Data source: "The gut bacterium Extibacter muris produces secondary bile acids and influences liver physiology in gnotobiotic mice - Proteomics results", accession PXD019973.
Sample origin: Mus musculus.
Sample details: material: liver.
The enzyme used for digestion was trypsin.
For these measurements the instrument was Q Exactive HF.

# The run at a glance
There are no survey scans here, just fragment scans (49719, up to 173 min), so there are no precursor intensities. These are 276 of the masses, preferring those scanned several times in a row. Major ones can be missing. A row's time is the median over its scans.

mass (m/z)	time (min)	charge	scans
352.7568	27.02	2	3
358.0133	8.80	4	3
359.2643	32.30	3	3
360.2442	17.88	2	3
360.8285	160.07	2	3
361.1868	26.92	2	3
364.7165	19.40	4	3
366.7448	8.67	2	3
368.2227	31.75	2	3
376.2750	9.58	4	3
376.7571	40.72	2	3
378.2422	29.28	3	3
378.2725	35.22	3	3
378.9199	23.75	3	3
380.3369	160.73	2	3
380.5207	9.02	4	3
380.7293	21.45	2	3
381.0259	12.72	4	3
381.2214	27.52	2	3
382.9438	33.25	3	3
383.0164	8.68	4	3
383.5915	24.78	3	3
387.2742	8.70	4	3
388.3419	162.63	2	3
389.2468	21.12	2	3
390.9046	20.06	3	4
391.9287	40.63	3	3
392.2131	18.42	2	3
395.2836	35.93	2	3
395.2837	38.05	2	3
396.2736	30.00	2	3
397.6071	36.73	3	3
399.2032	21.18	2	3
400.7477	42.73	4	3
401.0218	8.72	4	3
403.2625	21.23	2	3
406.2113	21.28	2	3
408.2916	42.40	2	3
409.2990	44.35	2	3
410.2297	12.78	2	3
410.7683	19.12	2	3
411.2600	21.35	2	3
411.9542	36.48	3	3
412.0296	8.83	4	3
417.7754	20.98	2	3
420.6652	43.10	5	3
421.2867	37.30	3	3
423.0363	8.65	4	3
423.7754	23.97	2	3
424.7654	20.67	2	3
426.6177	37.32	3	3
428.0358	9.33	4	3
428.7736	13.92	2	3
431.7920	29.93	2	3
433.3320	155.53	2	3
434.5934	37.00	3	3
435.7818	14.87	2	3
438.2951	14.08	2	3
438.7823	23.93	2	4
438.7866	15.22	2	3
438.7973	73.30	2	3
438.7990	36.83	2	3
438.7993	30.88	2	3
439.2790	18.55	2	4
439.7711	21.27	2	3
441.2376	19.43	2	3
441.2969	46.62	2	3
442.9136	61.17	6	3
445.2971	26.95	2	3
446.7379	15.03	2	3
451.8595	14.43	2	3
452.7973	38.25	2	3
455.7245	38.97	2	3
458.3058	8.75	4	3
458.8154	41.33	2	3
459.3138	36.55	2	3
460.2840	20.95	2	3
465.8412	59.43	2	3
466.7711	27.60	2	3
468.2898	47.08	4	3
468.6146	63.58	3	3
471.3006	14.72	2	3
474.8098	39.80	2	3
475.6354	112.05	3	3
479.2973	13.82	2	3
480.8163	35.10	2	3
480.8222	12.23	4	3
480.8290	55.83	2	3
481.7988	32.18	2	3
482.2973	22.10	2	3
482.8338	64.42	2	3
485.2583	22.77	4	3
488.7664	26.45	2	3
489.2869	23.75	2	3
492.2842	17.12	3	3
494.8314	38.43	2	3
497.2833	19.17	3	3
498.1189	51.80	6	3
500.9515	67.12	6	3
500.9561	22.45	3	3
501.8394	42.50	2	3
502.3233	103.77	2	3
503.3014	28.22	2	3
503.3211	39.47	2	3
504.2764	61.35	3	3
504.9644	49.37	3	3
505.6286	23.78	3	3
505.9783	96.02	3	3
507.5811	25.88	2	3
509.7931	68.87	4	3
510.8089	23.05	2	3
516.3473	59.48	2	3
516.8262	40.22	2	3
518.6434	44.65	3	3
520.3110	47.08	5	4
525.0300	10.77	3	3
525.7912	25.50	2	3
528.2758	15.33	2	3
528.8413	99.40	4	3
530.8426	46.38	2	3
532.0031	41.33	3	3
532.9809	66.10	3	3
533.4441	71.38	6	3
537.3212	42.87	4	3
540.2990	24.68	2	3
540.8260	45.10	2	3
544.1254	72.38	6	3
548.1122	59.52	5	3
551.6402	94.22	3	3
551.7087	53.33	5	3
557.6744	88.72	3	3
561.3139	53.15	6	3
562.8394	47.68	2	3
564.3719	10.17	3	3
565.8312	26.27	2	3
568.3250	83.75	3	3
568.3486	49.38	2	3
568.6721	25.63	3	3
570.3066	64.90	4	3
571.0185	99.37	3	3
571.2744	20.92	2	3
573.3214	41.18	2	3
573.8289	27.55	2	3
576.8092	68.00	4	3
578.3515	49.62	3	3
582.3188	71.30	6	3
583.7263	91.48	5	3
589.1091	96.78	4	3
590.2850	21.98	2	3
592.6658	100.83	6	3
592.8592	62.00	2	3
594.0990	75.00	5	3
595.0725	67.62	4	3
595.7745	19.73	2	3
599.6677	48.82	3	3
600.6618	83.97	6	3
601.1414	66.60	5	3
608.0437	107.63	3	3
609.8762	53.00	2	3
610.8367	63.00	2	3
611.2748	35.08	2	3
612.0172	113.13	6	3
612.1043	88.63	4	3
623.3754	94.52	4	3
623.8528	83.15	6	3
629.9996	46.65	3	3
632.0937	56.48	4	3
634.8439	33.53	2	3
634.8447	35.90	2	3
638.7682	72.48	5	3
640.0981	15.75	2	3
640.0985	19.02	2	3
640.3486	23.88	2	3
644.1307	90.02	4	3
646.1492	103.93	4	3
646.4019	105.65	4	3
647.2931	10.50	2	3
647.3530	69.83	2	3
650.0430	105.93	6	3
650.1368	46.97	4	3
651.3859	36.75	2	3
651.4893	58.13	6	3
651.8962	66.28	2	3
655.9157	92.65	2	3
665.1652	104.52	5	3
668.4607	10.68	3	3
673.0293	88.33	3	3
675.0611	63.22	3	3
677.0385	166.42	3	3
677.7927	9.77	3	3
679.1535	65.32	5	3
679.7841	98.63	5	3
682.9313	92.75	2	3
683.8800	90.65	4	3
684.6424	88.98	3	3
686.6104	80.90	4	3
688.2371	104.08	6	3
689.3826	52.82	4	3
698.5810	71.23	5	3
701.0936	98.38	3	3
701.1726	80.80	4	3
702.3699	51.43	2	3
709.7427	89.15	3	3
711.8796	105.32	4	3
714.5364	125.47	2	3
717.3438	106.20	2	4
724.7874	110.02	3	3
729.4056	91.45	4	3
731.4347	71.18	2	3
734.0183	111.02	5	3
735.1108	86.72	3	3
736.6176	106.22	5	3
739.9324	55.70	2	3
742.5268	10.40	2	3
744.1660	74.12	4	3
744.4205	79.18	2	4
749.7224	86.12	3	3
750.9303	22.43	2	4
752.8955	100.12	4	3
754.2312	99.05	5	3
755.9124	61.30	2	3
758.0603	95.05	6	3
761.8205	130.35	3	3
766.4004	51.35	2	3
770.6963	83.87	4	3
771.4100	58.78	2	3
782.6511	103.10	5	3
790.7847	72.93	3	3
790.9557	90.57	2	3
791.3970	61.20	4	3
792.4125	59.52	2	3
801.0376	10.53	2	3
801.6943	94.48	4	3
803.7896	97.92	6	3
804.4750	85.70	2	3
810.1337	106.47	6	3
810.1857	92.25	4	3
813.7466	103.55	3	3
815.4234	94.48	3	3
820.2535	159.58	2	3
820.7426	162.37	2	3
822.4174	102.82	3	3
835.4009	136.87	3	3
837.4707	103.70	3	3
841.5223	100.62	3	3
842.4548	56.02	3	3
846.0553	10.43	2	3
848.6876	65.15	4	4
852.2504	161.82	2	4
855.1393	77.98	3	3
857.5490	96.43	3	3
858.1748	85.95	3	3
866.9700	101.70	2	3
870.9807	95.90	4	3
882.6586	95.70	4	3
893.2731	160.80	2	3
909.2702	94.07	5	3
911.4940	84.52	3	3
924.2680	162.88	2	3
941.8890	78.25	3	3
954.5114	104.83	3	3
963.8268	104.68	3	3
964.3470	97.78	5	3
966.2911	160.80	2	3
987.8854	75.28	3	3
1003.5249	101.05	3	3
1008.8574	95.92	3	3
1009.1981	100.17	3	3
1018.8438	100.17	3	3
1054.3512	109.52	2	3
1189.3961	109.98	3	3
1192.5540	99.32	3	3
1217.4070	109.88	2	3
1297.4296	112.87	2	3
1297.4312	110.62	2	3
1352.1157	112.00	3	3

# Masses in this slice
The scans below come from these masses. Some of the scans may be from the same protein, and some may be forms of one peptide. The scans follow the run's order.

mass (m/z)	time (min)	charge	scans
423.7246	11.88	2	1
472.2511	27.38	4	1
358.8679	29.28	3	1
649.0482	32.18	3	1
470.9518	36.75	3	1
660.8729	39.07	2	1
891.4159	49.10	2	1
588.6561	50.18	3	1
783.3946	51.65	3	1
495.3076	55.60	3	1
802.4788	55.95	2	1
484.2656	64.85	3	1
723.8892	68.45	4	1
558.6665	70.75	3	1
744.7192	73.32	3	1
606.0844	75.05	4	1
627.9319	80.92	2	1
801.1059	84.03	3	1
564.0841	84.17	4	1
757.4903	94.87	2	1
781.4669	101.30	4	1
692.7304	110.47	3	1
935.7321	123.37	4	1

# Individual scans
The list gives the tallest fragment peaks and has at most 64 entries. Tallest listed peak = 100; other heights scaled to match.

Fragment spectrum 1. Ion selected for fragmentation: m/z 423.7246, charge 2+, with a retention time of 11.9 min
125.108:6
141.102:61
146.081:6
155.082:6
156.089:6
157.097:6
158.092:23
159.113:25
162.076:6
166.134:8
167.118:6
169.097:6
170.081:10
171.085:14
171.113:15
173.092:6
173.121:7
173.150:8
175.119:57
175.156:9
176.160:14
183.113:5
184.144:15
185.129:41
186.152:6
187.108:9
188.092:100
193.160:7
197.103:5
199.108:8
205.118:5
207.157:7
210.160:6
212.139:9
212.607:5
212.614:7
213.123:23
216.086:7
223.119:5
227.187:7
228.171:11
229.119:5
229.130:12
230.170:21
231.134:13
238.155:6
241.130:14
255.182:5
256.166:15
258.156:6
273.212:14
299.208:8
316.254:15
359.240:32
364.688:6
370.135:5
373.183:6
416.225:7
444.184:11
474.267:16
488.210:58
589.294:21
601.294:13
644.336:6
Fragment annotation:
  175.119 y1 +R
  359.240 y3 +LA
  474.267 y4 +D
  589.294 y5 +D
  258.156 b2 +TR
  373.183 b3 +D
  488.210 b4 +D
  601.294 b5 +L
  158.092 y1-NH3
  229.130 y2-NH3
  364.688 y6-NH3²⁺
  241.130 b2-NH3
Candidates, best first:
1) TRDDLAR (0.95)
Protein: Glutathione S-transferase A3 (Gsta3, P30115)

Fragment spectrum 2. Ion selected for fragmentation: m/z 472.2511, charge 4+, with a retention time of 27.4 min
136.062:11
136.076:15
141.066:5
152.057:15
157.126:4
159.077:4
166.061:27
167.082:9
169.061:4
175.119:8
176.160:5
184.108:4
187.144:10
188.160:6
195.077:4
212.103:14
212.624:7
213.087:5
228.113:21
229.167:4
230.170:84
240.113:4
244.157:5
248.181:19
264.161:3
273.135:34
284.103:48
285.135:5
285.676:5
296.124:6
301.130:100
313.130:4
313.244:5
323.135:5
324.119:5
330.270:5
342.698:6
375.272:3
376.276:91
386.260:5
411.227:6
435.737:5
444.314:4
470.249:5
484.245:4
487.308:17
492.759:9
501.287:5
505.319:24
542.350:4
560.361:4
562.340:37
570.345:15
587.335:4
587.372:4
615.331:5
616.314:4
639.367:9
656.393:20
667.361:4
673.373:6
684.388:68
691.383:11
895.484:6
Fragment annotation:
  376.276 y1 +K(tmt)
  505.319 y2 +E
  562.340 y3 +G
  691.383 y4 +E
  301.130 b2 +YH
  435.737 b5²⁺ +PDK(tmt)
  492.759 b6²⁺ +N
  487.308 y2-H2O
  244.157 y2-H2O²⁺
  673.373 y4-H2O
  484.245 b6-NH3²⁺
  273.135 a2
  570.345 internal-PDK(tmt)
  587.335 internal-DK(tmt)N
  684.388 internal-PDK(tmt)N
  895.484 internal-PDK(tmt)NPN
  136.076 Y immonium
  230.170 whole tag
Candidates, best first:
1) YHPDK(tmt)NPNEGEK(tmt) (0.99)
Protein: DnaJ homolog subfamily A member 1 (Dnaja1, P63037)

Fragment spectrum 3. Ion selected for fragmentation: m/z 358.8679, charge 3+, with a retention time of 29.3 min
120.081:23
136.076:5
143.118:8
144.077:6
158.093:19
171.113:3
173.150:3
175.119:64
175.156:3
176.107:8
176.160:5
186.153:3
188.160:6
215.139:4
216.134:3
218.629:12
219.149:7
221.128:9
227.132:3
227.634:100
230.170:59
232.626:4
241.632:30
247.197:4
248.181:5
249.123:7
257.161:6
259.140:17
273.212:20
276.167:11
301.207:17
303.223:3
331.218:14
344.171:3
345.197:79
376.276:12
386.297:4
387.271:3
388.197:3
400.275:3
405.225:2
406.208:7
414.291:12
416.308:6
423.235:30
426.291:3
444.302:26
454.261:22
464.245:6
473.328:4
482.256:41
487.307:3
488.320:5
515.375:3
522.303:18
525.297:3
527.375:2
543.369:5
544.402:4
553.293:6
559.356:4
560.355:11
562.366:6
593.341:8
Fragment annotation:
  175.119 y1 +R
  276.167 y2 +T
  423.235 y3 +F
  522.303 y4 +V
  593.341 y5 +A
  345.197 b1 +(tmt)-D
  482.256 b2 +H
  241.632 b2²⁺
  553.293 b3 +A
  158.093 y1-NH3
  259.140 y2-NH3
  405.225 y3-H2O
  406.208 y3-NH3
  464.245 b2-H2O
  232.626 b2-H2O²⁺
  454.261 a2
  525.297 a3
  143.118 internal-AV-CO
  171.113 internal-AV
  221.128 internal-FT-CO
  249.123 internal-FT
  120.081 F immonium
  230.170 whole tag
Candidates, best first:
1) (tmt)-DHAVFTR (0.99)
Protein: DnaJ homolog subfamily A member 1 (Dnaja1, P63037)

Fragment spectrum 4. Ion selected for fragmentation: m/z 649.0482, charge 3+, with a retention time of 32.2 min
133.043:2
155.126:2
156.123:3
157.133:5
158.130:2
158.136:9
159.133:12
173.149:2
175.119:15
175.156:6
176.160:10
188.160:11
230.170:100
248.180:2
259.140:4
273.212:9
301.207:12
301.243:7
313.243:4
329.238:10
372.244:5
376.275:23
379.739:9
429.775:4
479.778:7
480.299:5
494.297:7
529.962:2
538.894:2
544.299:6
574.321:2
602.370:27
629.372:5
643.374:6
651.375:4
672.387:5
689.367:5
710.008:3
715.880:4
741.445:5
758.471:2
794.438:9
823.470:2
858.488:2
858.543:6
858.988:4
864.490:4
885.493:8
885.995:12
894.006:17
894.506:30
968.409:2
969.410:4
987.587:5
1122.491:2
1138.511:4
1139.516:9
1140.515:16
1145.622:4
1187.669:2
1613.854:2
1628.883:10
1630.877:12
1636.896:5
Fragment annotation:
  376.275 y1 +K(tmt)
  602.370 y3 +PE
  758.471 y4 +R
  379.739 y4²⁺
  479.778 y6²⁺ +AE
  544.299 y7²⁺ +E
  301.207 b1 +(tmt)-A
  372.244 b2 +A
  858.543 b4 +K(tmt)E
  429.775 b4²⁺
  987.587 b5 +E
  494.297 b5²⁺
  1187.669 b7 +AE
  672.387 b8²⁺ +R
  741.445 y4-NH3
  273.212 a1
  643.374 p-NH3³⁺
  230.170 whole tag
Candidates, best first:
1) (tmt)-AAK(tmt)EEAERPEK(tmt) (0.99)
Protein: Glucosidase 2 subunit beta (Prkcsh, O08795)

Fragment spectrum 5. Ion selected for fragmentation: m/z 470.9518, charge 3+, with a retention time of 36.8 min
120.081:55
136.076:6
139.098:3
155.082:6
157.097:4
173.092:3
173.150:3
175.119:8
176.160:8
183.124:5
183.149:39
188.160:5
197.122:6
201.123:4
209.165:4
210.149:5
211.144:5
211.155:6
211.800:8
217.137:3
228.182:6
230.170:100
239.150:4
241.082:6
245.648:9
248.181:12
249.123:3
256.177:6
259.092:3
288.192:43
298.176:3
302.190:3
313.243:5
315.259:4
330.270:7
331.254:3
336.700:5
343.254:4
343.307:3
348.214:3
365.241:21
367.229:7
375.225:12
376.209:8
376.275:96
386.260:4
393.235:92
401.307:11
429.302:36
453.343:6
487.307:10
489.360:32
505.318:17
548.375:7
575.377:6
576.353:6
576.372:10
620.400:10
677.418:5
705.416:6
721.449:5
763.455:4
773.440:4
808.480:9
Fragment annotation:
  376.275 y1 +K(tmt)
  489.360 y2 +I
  620.400 y3 +M
  721.449 y4 +T
  808.480 y5 +S
  256.177 b2 +RV
  393.235 b3 +H
  197.122 b3²⁺
  245.648 b4²⁺ +P
  302.190 b5²⁺ +I
  239.150 b2-NH3
  120.081 b2-NH3²⁺
  375.225 b3-H2O
  376.209 b3-NH3
  336.700 b6-H2O²⁺
  773.440 b7-H2O
  228.182 a2
  365.241 a3
  183.149 internal-PI-CO
  201.123 internal-IS
  211.144 internal-PI
  298.176 internal-PIS
  230.170 whole tag
Candidates, best first:
1) RVHPISTMIK(tmt) (0.99)
Protein: L-lactate dehydrogenase A chain (Ldha, P06151)

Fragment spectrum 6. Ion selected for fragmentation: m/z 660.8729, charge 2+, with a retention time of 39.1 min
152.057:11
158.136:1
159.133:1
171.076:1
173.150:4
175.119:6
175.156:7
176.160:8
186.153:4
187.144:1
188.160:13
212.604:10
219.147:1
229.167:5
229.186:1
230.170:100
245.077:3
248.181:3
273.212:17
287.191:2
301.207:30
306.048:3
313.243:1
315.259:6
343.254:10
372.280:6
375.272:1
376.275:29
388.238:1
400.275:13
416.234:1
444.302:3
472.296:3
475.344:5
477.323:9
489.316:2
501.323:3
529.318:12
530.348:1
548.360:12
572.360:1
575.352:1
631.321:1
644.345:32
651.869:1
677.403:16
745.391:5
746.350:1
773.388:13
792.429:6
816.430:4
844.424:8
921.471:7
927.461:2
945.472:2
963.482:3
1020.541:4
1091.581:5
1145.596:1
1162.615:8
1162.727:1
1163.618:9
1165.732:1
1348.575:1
Fragment annotation:
  376.275 y1 +K(tmt)
  477.323 y2 +T
  548.360 y3 +A
  677.403 y4 +E
  792.429 y5 +D
  921.471 y6 +E
  1020.541 y7 +V
  301.207 b1 +(tmt)-A
  400.275 b2 +V
  529.318 b3 +E
  644.345 b4 +D
  773.388 b5 +E
  844.424 b6 +A
  945.472 b7 +T
  530.348 y3-H2O
  927.461 b7-H2O
  273.212 a1
  372.280 a2
  501.323 a3
  745.391 a5
  816.430 a6
  651.869 p-H2O²⁺
  245.077 internal-ED
  230.170 whole tag
Candidates, best first:
1) (tmt)-AVEDEATK(tmt) (0.99)
Protein: Talin-1 (Tln1, P26039)

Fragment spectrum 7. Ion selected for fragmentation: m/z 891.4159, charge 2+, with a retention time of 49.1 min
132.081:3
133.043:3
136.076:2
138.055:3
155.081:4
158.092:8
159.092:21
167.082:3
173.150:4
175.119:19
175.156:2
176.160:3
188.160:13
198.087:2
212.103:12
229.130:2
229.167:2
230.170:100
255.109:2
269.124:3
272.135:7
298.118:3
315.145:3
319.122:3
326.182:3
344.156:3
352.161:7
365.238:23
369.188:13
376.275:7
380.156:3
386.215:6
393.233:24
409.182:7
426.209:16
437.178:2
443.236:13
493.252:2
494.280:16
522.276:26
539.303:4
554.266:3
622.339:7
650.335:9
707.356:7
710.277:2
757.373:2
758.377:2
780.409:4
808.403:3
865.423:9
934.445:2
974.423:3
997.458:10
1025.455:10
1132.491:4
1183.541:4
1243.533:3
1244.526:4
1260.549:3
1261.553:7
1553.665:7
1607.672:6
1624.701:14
Fragment annotation:
  175.119 y1 +R
  386.215 y3 +PN
  443.236 y4 +G
  757.373 y6 +WQ
  974.423 y8 +GC(cam)
  1132.491 y10 +GT
  1260.549 y11 +Q
  393.233 b1 +(tmt)-Y
  522.276 b2 +E
  650.335 b3 +Q
  707.356 b4 +G
  808.403 b5 +T
  865.423 b6 +G
  1025.455 b7 +C(cam)
  158.092 y1-NH3
  272.135 y2-NH3
  369.188 y3-NH3
  426.209 y4-NH3
  554.266 y5-NH3
  1243.533 y11-NH3
  365.238 a1
  494.280 a2
  622.339 a3
  780.409 a5
  997.458 a7
  155.081 internal-GP
  212.103 internal-PN
  269.124 internal-GPN
  315.145 internal-WQ
  344.156 internal-QGTG
  133.043 C(cam) immonium
  136.076 Y immonium
  159.092 W immonium
  230.170 whole tag
  1244.526 y11-NH3 13C
Candidates, best first:
1) (tmt)-YEQGTGC(cam)WQGPNR (0.99)
Protein: Glucosidase 2 subunit beta (Prkcsh, O08795)

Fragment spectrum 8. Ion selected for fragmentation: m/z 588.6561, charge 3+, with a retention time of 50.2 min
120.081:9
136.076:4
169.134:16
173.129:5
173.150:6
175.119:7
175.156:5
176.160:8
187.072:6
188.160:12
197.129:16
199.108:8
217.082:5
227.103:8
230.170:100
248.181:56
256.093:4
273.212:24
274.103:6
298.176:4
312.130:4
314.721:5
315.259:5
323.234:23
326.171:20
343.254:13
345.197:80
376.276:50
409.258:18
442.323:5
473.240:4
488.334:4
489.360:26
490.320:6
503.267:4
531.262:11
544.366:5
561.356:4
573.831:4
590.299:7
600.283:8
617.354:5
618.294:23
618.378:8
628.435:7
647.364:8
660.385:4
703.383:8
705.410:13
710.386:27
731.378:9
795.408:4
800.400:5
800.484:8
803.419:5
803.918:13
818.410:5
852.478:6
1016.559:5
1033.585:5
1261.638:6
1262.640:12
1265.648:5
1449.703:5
Fragment annotation:
  376.276 y1 +K(tmt)
  489.360 y2 +L
  323.234 y3²⁺ +R
  409.258 y5²⁺ +GD
  1033.585 y7 +SE
  617.354 y9²⁺ +SL
  710.386 y11²⁺ +GE
  345.197 b1 +(tmt)-N(deam)
  531.262 b3 +GE
  618.294 b4 +S
  731.378 b5 +L
  818.410 b6 +S
  628.435 y3-NH3
  314.721 y3-NH3²⁺
  800.484 y5-NH3
  1016.559 y7-NH3
  600.283 b4-H2O
  800.400 b6-H2O
  503.267 a3
  590.299 a4
  703.383 a5
  187.072 internal-GE
  217.082 internal-ES
  256.093 internal-GES-H2O
  274.103 internal-GES
  230.170 whole tag
Candidates, best first:
1) (tmt)-N(deam)GESLSEGDRLK(tmt) (0.99)
Protein: Cell adhesion molecule CEACAM1 (Ceacam1, P31809) (or a close relative)

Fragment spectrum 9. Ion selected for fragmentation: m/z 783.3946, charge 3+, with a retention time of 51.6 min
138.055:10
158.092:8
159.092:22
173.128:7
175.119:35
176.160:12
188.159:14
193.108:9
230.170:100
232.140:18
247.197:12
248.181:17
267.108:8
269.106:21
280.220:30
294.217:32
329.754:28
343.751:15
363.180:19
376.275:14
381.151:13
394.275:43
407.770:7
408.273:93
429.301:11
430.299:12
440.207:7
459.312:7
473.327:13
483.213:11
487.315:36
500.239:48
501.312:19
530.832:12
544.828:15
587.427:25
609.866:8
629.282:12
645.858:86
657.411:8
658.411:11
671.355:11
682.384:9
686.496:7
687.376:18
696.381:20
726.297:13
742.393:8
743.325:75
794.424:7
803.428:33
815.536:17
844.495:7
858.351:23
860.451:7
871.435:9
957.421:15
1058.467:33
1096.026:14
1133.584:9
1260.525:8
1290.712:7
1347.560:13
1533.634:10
Fragment annotation:
  175.119 y1 +R
  232.140 y2 +G
  363.180 y3 +M
  500.239 y4 +H
  629.282 y5 +E
  743.325 y6 +N
  858.351 y7 +D
  957.421 y8 +V
  1058.467 y9 +T
  1260.525 y11 +SD
  1347.560 y12 +S
  1533.634 y13 +W
  587.427 b1 +(tmt)-K(tmt)
  294.217 b1²⁺
  686.496 b2 +V
  343.751 b2²⁺
  815.536 b3 +E
  408.273 b3²⁺
  501.312 b4²⁺ +W
  544.828 b5²⁺ +S
  1290.712 b7 +SD
  645.858 b7²⁺
  696.381 b8²⁺ +T
  803.428 b10²⁺ +VD
  860.451 b11²⁺ +N
  158.092 y1-NH3
  483.213 y4-NH3
  726.297 y6-NH3
  687.376 b8-H2O²⁺
  794.424 b10-H2O²⁺
  267.108 internal-EH
  269.106 internal-HM
  381.151 internal-NEH
  159.092 W immonium
  230.170 whole tag
Candidates, best first:
1) (tmt)-K(tmt)VEWSSDTVDNEHMGR (0.99)
Protein: E3 ubiquitin-protein ligase PPP1R11 (Ppp1r11, Q8K1L5)

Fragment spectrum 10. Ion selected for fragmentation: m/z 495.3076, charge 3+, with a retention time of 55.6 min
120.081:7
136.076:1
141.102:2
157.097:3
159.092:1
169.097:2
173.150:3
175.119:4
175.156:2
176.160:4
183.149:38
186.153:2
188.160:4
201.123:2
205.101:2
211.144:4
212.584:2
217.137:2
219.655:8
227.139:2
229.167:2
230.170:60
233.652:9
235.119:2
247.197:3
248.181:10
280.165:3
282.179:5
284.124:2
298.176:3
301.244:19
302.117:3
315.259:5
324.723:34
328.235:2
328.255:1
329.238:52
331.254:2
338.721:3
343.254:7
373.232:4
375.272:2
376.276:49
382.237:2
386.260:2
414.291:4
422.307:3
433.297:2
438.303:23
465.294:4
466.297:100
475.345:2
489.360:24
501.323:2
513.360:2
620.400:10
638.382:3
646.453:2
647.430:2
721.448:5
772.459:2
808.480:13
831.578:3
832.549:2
Relative to scan 5, this peptide measures about 73.07 Da heavier. Shared peaks include that scan's y1, y2, y3, y4 and y5. Shifted by that mass, divided by the ion's charge: that scan's b2 to 329.238 (b1 here), b3 to 466.297 (b2 here), b3²⁺ to 233.652 (b2²⁺ here), b4²⁺ to 282.179 (b3²⁺ here), b5²⁺ to 338.721 (b4²⁺ here).
Fragment annotation:
  376.276 y1 +K(tmt)
  489.360 y2 +I
  620.400 y3 +M
  721.448 y4 +T
  808.480 y5 +S
  329.238 b1 +(tmt)-V
  466.297 b2 +H
  233.652 b2²⁺
  282.179 b3²⁺ +P
  338.721 b4²⁺ +I
  382.237 b5²⁺ +S
  373.232 b5-H2O²⁺
  301.244 a1
  438.303 a2
  183.149 internal-PI-CO
  201.123 internal-IS
  211.144 internal-PI
  235.119 internal-HP
  280.165 internal-PIS-H2O
  298.176 internal-PIS
  230.170 whole tag
Candidates, best first:
1) (tmt)-VHPISTMIK(tmt) (0.99)
Protein: L-lactate dehydrogenase A chain (Ldha, P06151)

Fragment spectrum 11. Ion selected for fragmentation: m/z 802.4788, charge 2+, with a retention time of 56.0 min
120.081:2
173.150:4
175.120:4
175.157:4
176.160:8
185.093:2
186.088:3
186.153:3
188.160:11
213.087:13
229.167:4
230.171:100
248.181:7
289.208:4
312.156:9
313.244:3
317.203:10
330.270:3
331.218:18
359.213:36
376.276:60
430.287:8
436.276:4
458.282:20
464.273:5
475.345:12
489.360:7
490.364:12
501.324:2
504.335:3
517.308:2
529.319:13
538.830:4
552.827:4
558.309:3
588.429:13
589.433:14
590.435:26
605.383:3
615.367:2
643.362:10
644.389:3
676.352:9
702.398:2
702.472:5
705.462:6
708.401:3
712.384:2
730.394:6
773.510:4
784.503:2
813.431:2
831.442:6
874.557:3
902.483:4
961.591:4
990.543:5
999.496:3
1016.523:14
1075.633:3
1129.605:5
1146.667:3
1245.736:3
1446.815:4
Fragment annotation:
  376.276 y1 +K(tmt)
  475.345 y2 +V
  588.429 y3 +L
  702.472 y4 +N
  773.510 y5 +A
  874.557 y6 +T
  961.591 y7 +S
  1075.633 y8 +N
  1146.667 y9 +A
  1245.736 y10 +V
  359.213 b1 +(tmt)-E
  458.282 b2 +V
  529.319 b3 +A
  643.362 b4 +N
  730.394 b5 +S
  831.442 b6 +T
  902.483 b7 +A
  1016.523 b8 +N
  1129.605 b9 +L
  712.384 b5-H2O
  813.431 b6-H2O
  999.496 b8-NH3
  331.218 a1
  430.287 a2
  501.324 a3
  615.367 a4
  702.398 a5
  186.088 internal-AN
  230.171 whole tag
Candidates, best first:
1) (tmt)-EVANSTANLVK(tmt) (0.99)
Protein: Talin-1 (Tln1, P26039) (or a close relative)

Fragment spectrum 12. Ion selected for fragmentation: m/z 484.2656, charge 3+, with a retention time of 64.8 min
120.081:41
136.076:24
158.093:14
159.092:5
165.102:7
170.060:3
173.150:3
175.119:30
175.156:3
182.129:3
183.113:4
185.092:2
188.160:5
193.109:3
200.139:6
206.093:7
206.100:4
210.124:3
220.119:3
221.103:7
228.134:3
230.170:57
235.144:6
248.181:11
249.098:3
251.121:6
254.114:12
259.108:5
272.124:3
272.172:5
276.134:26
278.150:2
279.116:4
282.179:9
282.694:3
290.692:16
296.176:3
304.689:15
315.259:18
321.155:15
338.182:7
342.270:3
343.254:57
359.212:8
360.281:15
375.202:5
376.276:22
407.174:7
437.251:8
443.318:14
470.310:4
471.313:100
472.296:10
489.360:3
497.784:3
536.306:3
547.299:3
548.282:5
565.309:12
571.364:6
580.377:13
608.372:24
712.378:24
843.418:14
Fragment annotation:
  175.119 y1 +R
  338.182 y2 +Y
  437.251 y3 +V
  565.309 y4 +Q
  712.378 y5 +F
  843.418 y6 +M
  343.254 b1 +(tmt)-L
  471.313 b2 +Q
  608.372 b3 +H
  304.689 b3²⁺
  158.093 y1-NH3
  321.155 y2-NH3
  547.299 y4-H2O
  548.282 y4-NH3
  296.176 b3-NH3²⁺
  315.259 a1
  443.318 a2
  580.377 a3
  200.139 internal-QV-CO
  228.134 internal-QV
  251.121 internal-MF-CO
  276.134 internal-FQ
  279.116 internal-MF
  375.202 internal-FQV
  407.174 internal-MFQ
  120.081 F immonium
  136.076 Y immonium
  230.170 whole tag
Candidates, best first:
1) (tmt)-LQHMFQVYR (0.99)
Protein: Antigen-presenting glycoprotein CD1d1 (Cd1d1, P11609) (or a close relative)

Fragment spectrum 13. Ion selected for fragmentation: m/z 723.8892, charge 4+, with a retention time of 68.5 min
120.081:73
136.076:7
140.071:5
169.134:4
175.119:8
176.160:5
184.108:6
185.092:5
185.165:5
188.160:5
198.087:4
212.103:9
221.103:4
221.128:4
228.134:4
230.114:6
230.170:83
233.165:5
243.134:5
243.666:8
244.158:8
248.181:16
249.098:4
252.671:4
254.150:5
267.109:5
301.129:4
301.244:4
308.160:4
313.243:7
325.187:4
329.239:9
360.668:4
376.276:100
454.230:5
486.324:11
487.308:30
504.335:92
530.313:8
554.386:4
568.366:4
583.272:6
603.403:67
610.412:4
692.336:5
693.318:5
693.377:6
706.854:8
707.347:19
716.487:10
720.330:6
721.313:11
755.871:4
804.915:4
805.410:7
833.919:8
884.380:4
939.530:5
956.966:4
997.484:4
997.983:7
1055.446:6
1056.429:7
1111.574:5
Fragment annotation:
  376.276 y1 +K(tmt)
  504.335 y2 +Q
  252.671 y2²⁺
  603.403 y3 +V
  716.487 y4 +I
  230.114 b2 +QT
  486.324 y2-H2O
  487.308 y2-NH3
  244.158 y2-NH3²⁺
  212.103 b2-H2O
  325.187 b3-H2O
  454.230 b4-H2O
  583.272 b5-H2O
  720.330 b6-H2O
  721.313 b6-NH3
  360.668 b6-H2O²⁺
  884.380 b7-NH3
  1055.446 b9-H2O
  1056.429 b9-NH3
  706.854 b10-H2O²⁺
  707.347 b10-NH3²⁺
  755.871 b11-NH3²⁺
  804.915 b12-H2O²⁺
  805.410 b12-NH3²⁺
  833.919 b13-NH3²⁺
  228.134 internal-VQ
  243.134 internal-LE
  249.098 internal-EH-H2O
  254.150 internal-PVG
  267.109 internal-EH
  301.129 internal-HY
  530.313 internal-GDK(tmt)
  554.386 internal-K(tmt)PV
  693.377 internal-YGDK(tmt)
  120.081 F immonium
  136.076 Y immonium
  230.170 whole tag
Candidates, best first:
1) QTLEEHYGDK(tmt)PVGMGGTFIVQK(tmt) (0.60)
Protein: Ester hydrolase C11orf54 homolog (Q91V76), if the peptide is right

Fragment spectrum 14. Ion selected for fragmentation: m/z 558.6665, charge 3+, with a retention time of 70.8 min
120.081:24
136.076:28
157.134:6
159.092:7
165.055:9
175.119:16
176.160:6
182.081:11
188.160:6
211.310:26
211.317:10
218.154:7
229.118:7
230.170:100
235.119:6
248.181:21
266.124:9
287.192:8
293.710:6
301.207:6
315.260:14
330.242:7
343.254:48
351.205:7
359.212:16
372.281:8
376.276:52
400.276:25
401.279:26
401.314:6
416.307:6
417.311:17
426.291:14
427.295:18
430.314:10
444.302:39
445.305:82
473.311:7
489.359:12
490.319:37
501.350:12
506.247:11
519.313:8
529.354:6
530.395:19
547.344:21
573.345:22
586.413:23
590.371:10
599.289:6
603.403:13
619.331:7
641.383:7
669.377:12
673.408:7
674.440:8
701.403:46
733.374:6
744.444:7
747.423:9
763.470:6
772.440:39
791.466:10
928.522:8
Fragment annotation:
  376.276 y1 +K(tmt)
  490.319 y2 +N
  603.403 y3 +I
  674.440 y4 +A
  343.254 b1 +(tmt)-L
  444.302 b2 +T
  573.345 b3 +E
  701.403 b4 +Q
  772.440 b5 +A
  426.291 b2-H2O
  315.260 a1
  416.307 a2
  673.408 a4
  744.444 a5
  230.170 whole tag
Candidates, best first:
1) (tmt)-LTEQAVEAINK(tmt) (0.99)
Protein: Serine/threonine-protein phosphatase CPPED1 (Cpped1, Q8BFS6)

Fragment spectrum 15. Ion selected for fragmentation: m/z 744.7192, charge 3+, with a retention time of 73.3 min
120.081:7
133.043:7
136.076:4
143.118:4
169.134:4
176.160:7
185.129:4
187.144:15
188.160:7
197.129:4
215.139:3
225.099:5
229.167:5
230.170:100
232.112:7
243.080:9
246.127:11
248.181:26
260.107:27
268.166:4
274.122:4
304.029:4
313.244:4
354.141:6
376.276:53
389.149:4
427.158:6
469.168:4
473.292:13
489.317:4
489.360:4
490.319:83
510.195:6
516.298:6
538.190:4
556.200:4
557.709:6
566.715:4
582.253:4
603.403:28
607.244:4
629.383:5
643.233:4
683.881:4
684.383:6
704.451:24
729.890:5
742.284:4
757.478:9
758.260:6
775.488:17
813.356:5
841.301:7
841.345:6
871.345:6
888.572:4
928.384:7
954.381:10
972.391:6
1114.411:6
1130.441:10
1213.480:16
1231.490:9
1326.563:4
Fragment annotation:
  376.276 y1 +K(tmt)
  490.319 y2 +N
  603.403 y3 +L
  704.451 y4 +T
  775.488 y5 +A
  888.572 y6 +L
  260.107 b2 +VC(cam)
  841.345 b7
  928.384 b8 +S
  1130.441 b10 +SD
  1231.490 b11 +T
  473.292 y2-NH3
  757.478 y5-H2O
  1213.480 b11-H2O
  607.244 b11-H2O²⁺
  1326.563 b12-H2O
  232.112 a2
  813.356 a7
  185.129 internal-LA
  187.144 internal-TL-CO
  197.129 internal-TL-H2O
  215.139 internal-TL
  225.099 internal-HS
  246.127 internal-C(cam)I-CO
  274.122 internal-C(cam)I
  354.141 internal-SEH
  389.149 internal-C(cam)ID
  427.158 internal-HSSD
  469.168 internal-DSEH
  133.043 C(cam) immonium
  230.170 whole tag
Candidates, best first:
1) VC(cam)IDSEHSSDTLLATLNK(tmt) (0.99)
Protein: Copper transport protein ATOX1 (Atox1, O08997)

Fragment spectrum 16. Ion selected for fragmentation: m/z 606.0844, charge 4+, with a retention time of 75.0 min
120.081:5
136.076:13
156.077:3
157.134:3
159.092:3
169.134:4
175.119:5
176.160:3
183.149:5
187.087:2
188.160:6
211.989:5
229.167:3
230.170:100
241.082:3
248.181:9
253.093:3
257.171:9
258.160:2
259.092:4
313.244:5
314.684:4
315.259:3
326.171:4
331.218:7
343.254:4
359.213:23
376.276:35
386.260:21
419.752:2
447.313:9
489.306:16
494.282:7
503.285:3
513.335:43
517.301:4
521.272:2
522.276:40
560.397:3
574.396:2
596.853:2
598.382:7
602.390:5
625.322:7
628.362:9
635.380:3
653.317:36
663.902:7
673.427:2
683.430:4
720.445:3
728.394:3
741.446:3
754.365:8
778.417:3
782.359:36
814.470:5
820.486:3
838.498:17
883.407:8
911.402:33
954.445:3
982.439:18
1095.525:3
Fragment annotation:
  376.276 y1 +K(tmt)
  513.335 y2 +H
  257.171 y2²⁺
  628.362 y3 +D
  314.684 y3²⁺
  741.446 y4 +L
  838.498 y5 +P
  419.752 y5²⁺
  598.382 y6²⁺ +K(tmt)
  663.902 y7²⁺ +M
  720.445 y8²⁺ +I
  820.486 y10²⁺ +EA
  359.213 b1 +(tmt)-E
  522.276 b2 +Y
  653.317 b3 +M
  782.359 b4 +E
  911.402 b5 +E
  982.439 b6 +A
  1095.525 b7 +I
  331.218 a1
  494.282 a2
  625.322 a3
  754.365 a4
  883.407 a5
  954.445 a6
  241.082 internal-EE-H2O
  253.093 internal-DH
  259.092 internal-EE
  326.171 internal-PLD
  489.306 internal-MK(tmt)
  602.390 internal-IMK(tmt)
  673.427 internal-AIMK(tmt)
  683.430 internal-K(tmt)PLD
  136.076 Y immonium
  230.170 whole tag
Candidates, best first:
1) (tmt)-EYMEEAIMK(tmt)PLDHK(tmt) (0.99)
Protein: 6-pyruvoyl tetrahydrobiopterin synthase (Pts, Q9R1Z7)

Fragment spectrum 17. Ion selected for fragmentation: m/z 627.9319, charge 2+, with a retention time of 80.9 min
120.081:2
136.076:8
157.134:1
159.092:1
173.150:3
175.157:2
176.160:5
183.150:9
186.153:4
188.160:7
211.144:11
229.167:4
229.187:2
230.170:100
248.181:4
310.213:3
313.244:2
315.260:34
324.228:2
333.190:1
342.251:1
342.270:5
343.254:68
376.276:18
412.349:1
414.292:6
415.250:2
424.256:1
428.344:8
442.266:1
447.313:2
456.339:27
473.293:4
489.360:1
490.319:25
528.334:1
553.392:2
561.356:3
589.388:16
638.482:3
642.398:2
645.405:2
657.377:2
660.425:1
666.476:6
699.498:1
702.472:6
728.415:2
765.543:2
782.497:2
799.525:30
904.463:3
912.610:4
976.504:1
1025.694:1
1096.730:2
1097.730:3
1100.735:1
Fragment annotation:
  376.276 y1 +K(tmt)
  490.319 y2 +N
  589.388 y3 +V
  702.472 y4 +L
  799.525 y5 +P
  912.610 y6 +L
  343.254 b1 +(tmt)-L
  456.339 b2 +L
  553.392 b3 +P
  666.476 b4 +L
  765.543 b5 +V
  473.293 y2-NH3
  782.497 y5-NH3
  315.260 a1
  428.344 a2
  638.482 a4
  183.150 internal-LP-CO
  211.144 internal-LP
  310.213 internal-PLV
  324.228 internal-LPL
  424.256 internal-PLVN
  230.170 whole tag
Candidates, best first:
1) (tmt)-LLPLVNK(tmt) (0.99)
Protein: Ester hydrolase C11orf54 homolog (Q91V76) (or a close relative)

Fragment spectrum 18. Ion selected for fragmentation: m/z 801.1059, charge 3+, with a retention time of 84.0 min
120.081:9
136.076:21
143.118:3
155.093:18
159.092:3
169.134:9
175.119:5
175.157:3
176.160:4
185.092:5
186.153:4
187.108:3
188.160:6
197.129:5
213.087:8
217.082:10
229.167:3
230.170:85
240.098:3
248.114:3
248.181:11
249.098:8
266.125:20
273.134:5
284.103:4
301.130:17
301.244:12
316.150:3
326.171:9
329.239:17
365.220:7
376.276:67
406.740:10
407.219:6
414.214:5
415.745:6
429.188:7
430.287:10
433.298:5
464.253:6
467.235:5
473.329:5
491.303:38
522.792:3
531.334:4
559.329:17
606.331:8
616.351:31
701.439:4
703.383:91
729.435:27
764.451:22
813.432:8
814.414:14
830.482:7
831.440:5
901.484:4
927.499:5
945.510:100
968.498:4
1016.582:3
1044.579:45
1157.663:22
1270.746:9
Fragment annotation:
  376.276 y1 +K(tmt)
  491.303 y2 +D
  606.331 y3 +D
  703.383 y4 +P
  831.440 y5 +Q
  968.498 y6 +H
  329.239 b1 +(tmt)-V
  430.287 b2 +T
  559.329 b3 +E
  616.351 b4 +G
  729.435 b5 +L
  830.482 b6 +T
  945.510 b7 +D
  1044.579 b8 +V
  1157.663 b9 +I
  1270.746 b10 +L
  813.432 y5-H2O
  814.414 y5-NH3
  407.219 y5-H2O²⁺
  927.499 b7-H2O
  301.244 a1
  531.334 a3
  701.439 a5
  1016.582 a8
  185.092 internal-PD-CO
  213.087 internal-PD
  217.082 internal-TD
  266.125 internal-HQ
  273.134 internal-YH-CO
  301.130 internal-YH
  316.150 internal-TDV
  414.214 internal-LYH
  429.188 internal-YHQ
  136.076 Y immonium
  230.170 whole tag
Candidates, best first:
1) (tmt)-VTEGLTDVILYHQPDDK(tmt) (0.99)
Protein: Heterogeneous nuclear ribonucleoprotein Q (Syncrip, Q7TMK9)

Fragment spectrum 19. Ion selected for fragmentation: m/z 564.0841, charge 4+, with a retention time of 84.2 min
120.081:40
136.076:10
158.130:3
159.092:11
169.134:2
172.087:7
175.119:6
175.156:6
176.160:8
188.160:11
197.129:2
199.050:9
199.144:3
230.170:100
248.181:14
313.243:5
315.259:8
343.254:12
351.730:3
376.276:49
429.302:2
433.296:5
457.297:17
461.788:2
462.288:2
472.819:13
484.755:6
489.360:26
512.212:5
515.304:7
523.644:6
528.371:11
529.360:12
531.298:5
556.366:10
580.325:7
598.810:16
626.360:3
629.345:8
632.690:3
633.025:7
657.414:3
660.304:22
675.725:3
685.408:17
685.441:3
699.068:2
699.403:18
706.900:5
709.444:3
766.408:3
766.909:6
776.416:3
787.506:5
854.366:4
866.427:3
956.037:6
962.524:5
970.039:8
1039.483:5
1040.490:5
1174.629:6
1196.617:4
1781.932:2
Fragment annotation:
  376.276 y1 +K(tmt)
  472.819 y4²⁺ +PNK(tmt)
  529.360 y5²⁺ +L
  523.644 y9³⁺
  956.037 y13²⁺
  343.254 b1 +(tmt)-L
  457.297 b3 +GG
  556.366 b4 +V
  685.408 b5 +E
  1196.617 b9
  315.259 a1
  429.302 a3
  528.371 a4
  657.414 a5
  512.212 internal-FNID(na)
  120.081 F immonium
  230.170 whole tag
Candidates, best first:
1) (tmt)-LGGVEFNIDLPNK(tmt)K(tmt) with a sodium ion in place of a proton (+21.982 Da); the site is not settled (0.90)
Protein: Copper transport protein ATOX1 (Atox1, O08997)

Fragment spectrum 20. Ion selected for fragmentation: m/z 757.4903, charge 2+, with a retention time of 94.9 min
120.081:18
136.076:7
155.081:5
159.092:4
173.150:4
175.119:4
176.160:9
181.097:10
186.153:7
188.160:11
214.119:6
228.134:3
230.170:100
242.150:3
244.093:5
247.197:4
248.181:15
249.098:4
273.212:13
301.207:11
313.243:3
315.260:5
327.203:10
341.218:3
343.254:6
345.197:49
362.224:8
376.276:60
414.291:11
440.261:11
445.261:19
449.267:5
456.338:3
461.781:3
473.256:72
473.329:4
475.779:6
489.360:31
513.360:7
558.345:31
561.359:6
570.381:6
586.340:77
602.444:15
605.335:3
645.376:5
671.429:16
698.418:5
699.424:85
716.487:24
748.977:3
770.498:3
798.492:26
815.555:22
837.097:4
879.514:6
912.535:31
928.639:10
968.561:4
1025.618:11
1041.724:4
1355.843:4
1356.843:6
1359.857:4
Fragment annotation:
  376.276 y1 +K(tmt)
  489.360 y2 +L
  602.444 y3 +L
  716.487 y4 +N
  815.555 y5 +V
  928.639 y6 +I
  1041.724 y7 +L
  345.197 b1 +(tmt)-D
  473.256 b2 +Q
  586.340 b3 +L
  699.424 b4 +I
  798.492 b5 +V
  912.535 b6 +N
  1025.618 b7 +L
  445.261 a2
  558.345 a3
  671.429 a4
  770.498 a5
  748.977 p-NH3²⁺
  214.119 internal-VN
  228.134 internal-NL
  242.150 internal-QL
  327.203 internal-IVN
  341.218 internal-NLL
  230.170 whole tag
Candidates, best first:
1) (tmt)-DQLIVNLLK(tmt) (0.99)
Protein: L-lactate dehydrogenase A chain (Ldha, P06151)

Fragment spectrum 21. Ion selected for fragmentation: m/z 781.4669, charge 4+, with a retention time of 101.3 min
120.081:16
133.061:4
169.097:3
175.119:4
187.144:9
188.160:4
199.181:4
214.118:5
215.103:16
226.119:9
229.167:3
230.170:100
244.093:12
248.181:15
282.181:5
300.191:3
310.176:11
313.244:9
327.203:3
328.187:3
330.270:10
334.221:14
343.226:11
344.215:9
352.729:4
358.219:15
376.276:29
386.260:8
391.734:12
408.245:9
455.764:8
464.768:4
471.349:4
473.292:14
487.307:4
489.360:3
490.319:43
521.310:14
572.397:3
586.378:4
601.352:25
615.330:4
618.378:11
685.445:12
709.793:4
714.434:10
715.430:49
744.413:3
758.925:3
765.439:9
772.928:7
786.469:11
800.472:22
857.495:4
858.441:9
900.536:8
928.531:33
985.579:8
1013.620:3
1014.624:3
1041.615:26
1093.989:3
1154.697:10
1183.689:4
Fragment annotation:
  376.276 y1 +K(tmt)
  490.319 y2 +N
  618.378 y3 +Q
  715.430 y4 +P
  358.219 y4²⁺
  786.469 y5 +A
  765.439 y9²⁺
  215.103 b2 +(ac)-AT
  328.187 b3 +L
  685.445 b4 +K(tmt)
  343.226 b4²⁺
  800.472 b5 +D
  928.531 b6 +Q
  464.768 b6²⁺
  1041.615 b7 +L
  521.310 b7²⁺
  1154.697 b8 +I
  473.292 y2-NH3
  601.352 y3-NH3
  310.176 b3-H2O
  334.221 b4-H2O²⁺
  391.734 b5-H2O²⁺
  455.764 b6-H2O²⁺
  300.191 a3
  900.536 a6
  1013.620 a7
  169.097 internal-AP
  214.118 internal-VN
  226.119 internal-PQ
  244.093 internal-DQ
  327.203 internal-IVN
  471.349 internal-LK(tmt)
  487.307 internal-K(tmt)E
  572.397 internal-TLK(tmt)
  586.378 internal-LK(tmt)D
  714.434 internal-LK(tmt)DQ
  744.413 internal-K(tmt)EEQ
  230.170 whole tag
  1014.624 a7 13C
Candidates, best first:
1) (ac)-ATLK(tmt)DQLIVNLLK(tmt)EEQAPQNK(tmt) (0.99)
Protein: L-lactate dehydrogenase A chain (Ldha, P06151)

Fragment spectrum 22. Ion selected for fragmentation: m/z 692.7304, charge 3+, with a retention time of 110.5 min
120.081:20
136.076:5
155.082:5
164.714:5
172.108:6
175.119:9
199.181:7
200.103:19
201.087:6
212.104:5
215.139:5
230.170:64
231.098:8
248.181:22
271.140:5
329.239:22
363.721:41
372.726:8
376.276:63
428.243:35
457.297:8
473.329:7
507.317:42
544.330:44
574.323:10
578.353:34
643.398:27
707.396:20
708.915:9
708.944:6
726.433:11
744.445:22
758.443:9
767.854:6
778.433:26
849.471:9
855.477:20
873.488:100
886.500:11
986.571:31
Fragment annotation:
  376.276 y1 +K(tmt)
  507.317 y2 +M
  578.353 y3 +A
  707.396 y4 +E
  778.433 y5 +A
  849.471 y6 +A
  329.239 b1 +(tmt)-V
  457.297 b3 +AG
  544.330 b4 +S
  643.398 b5 +V
  744.445 b6 +T
  873.488 b7 +E
  986.571 b8 +L
  726.433 b6-H2O
  855.477 b7-H2O
  172.108 internal-QA-CO
  200.103 internal-QA
  201.087 internal-AE
  231.098 internal-TE
  271.140 internal-QAA
  230.170 whole tag
Candidates, best first:
1) (tmt)-VAGSVTELIQAAEAMK(tmt) (0.99)
Protein: Talin-1 (Tln1, P26039)

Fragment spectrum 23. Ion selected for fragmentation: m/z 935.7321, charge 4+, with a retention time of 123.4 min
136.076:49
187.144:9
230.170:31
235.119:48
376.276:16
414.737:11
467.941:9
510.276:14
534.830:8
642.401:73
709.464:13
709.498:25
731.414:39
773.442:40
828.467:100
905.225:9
Fragment annotation:
  376.276 y1 +K(tmt)
  731.414 y4 +PEE
  828.467 y5 +P
  414.737 y5²⁺
  642.401 b4
  773.442 b5 +M
  235.119 internal-PH
  136.076 Y immonium
  230.170 whole tag
Candidates, best first:
1) (tmt)-AIIDMYTEGVADLEIMILYYPHMPPEEK(tmt) (0.60)
Protein: Glutathione S-transferase A3 (Gsta3, P30115), if the peptide is right

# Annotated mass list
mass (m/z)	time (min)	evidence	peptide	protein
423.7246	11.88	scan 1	TRDDLAR	Gsta3
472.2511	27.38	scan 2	YHPDK(tmt)NPNEGEK(tmt)	Dnaja1
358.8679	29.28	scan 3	(tmt)-DHAVFTR	Dnaja1
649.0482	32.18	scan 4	(tmt)-AAK(tmt)EEAERPEK(tmt)	Prkcsh
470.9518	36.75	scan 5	RVHPISTMIK(tmt)	Ldha
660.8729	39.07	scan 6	(tmt)-AVEDEATK(tmt)	Tln1
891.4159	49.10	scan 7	(tmt)-YEQGTGC(cam)WQGPNR	Prkcsh
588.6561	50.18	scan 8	(tmt)-N(deam)GESLSEGDRLK(tmt)	Ceacam1 (or a close relative)
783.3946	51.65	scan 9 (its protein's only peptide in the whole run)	(tmt)-K(tmt)VEWSSDTVDNEHMGR	Ppp1r11 (rests on one peptide)
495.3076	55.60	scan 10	(tmt)-VHPISTMIK(tmt)	Ldha
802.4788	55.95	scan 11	(tmt)-EVANSTANLVK(tmt)	Tln1 (or a close relative)
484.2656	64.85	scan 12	(tmt)-LQHMFQVYR	Cd1d1 (or a close relative)
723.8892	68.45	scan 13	QTLEEHYGDK(tmt)PVGMGGTFIVQK(tmt) (uncertain)	Ester hydrolase C11orf54 homolog (Q91V76), if the peptide is right
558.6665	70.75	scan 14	(tmt)-LTEQAVEAINK(tmt)	Cpped1
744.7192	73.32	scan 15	VC(cam)IDSEHSSDTLLATLNK(tmt)	Atox1
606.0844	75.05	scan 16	(tmt)-EYMEEAIMK(tmt)PLDHK(tmt)	Pts
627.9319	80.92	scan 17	(tmt)-LLPLVNK(tmt)	Ester hydrolase C11orf54 homolog (Q91V76) (or a close relative)
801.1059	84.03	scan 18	(tmt)-VTEGLTDVILYHQPDDK(tmt)	Syncrip
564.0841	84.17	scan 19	(tmt)-LGGVEFNIDLPNK(tmt)K(tmt) plus a sodium ion in place of a proton (+21.982 Da), site not determined	Atox1
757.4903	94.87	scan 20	(tmt)-DQLIVNLLK(tmt)	Ldha
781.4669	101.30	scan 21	(ac)-ATLK(tmt)DQLIVNLLK(tmt)EEQAPQNK(tmt)	Ldha
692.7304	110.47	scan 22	(tmt)-VAGSVTELIQAAEAMK(tmt)	Tln1
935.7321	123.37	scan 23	(tmt)-AIIDMYTEGVADLEIMILYYPHMPPEEK(tmt) (uncertain)	Gsta3, if the peptide is right

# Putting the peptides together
- Scans 2 and 3: 2 peptides of DnaJ homolog subfamily A member 1 (Dnaja1, P63037). These scans cover residues 33-44 and 247-253 of its 397 residues.
- Scans 4 and 7: 2 peptides of Glucosidase 2 subunit beta (Prkcsh, O08795). These scans cover residues 178-188 and 458-470 of its 521 residues.
- Scans 5, 10, 20 and 21: 4 peptides of L-lactate dehydrogenase A chain (Ldha, P06151). These scans cover residues 2-22 and 269-278 of its 332 residues.
- Scans 6, 11 and 22: 3 peptides of Talin-1 (Tln1, P26039). These scans cover residues 1531-1541, 2134-2141 and 2276-2291 of its 2541 residues. 1 of the peptides could also come from a close relative.
- Scans 15 and 19: 2 peptides of Copper transport protein ATOX1 (Atox1, O08997). These scans cover residues 26-57 of its 68 residues.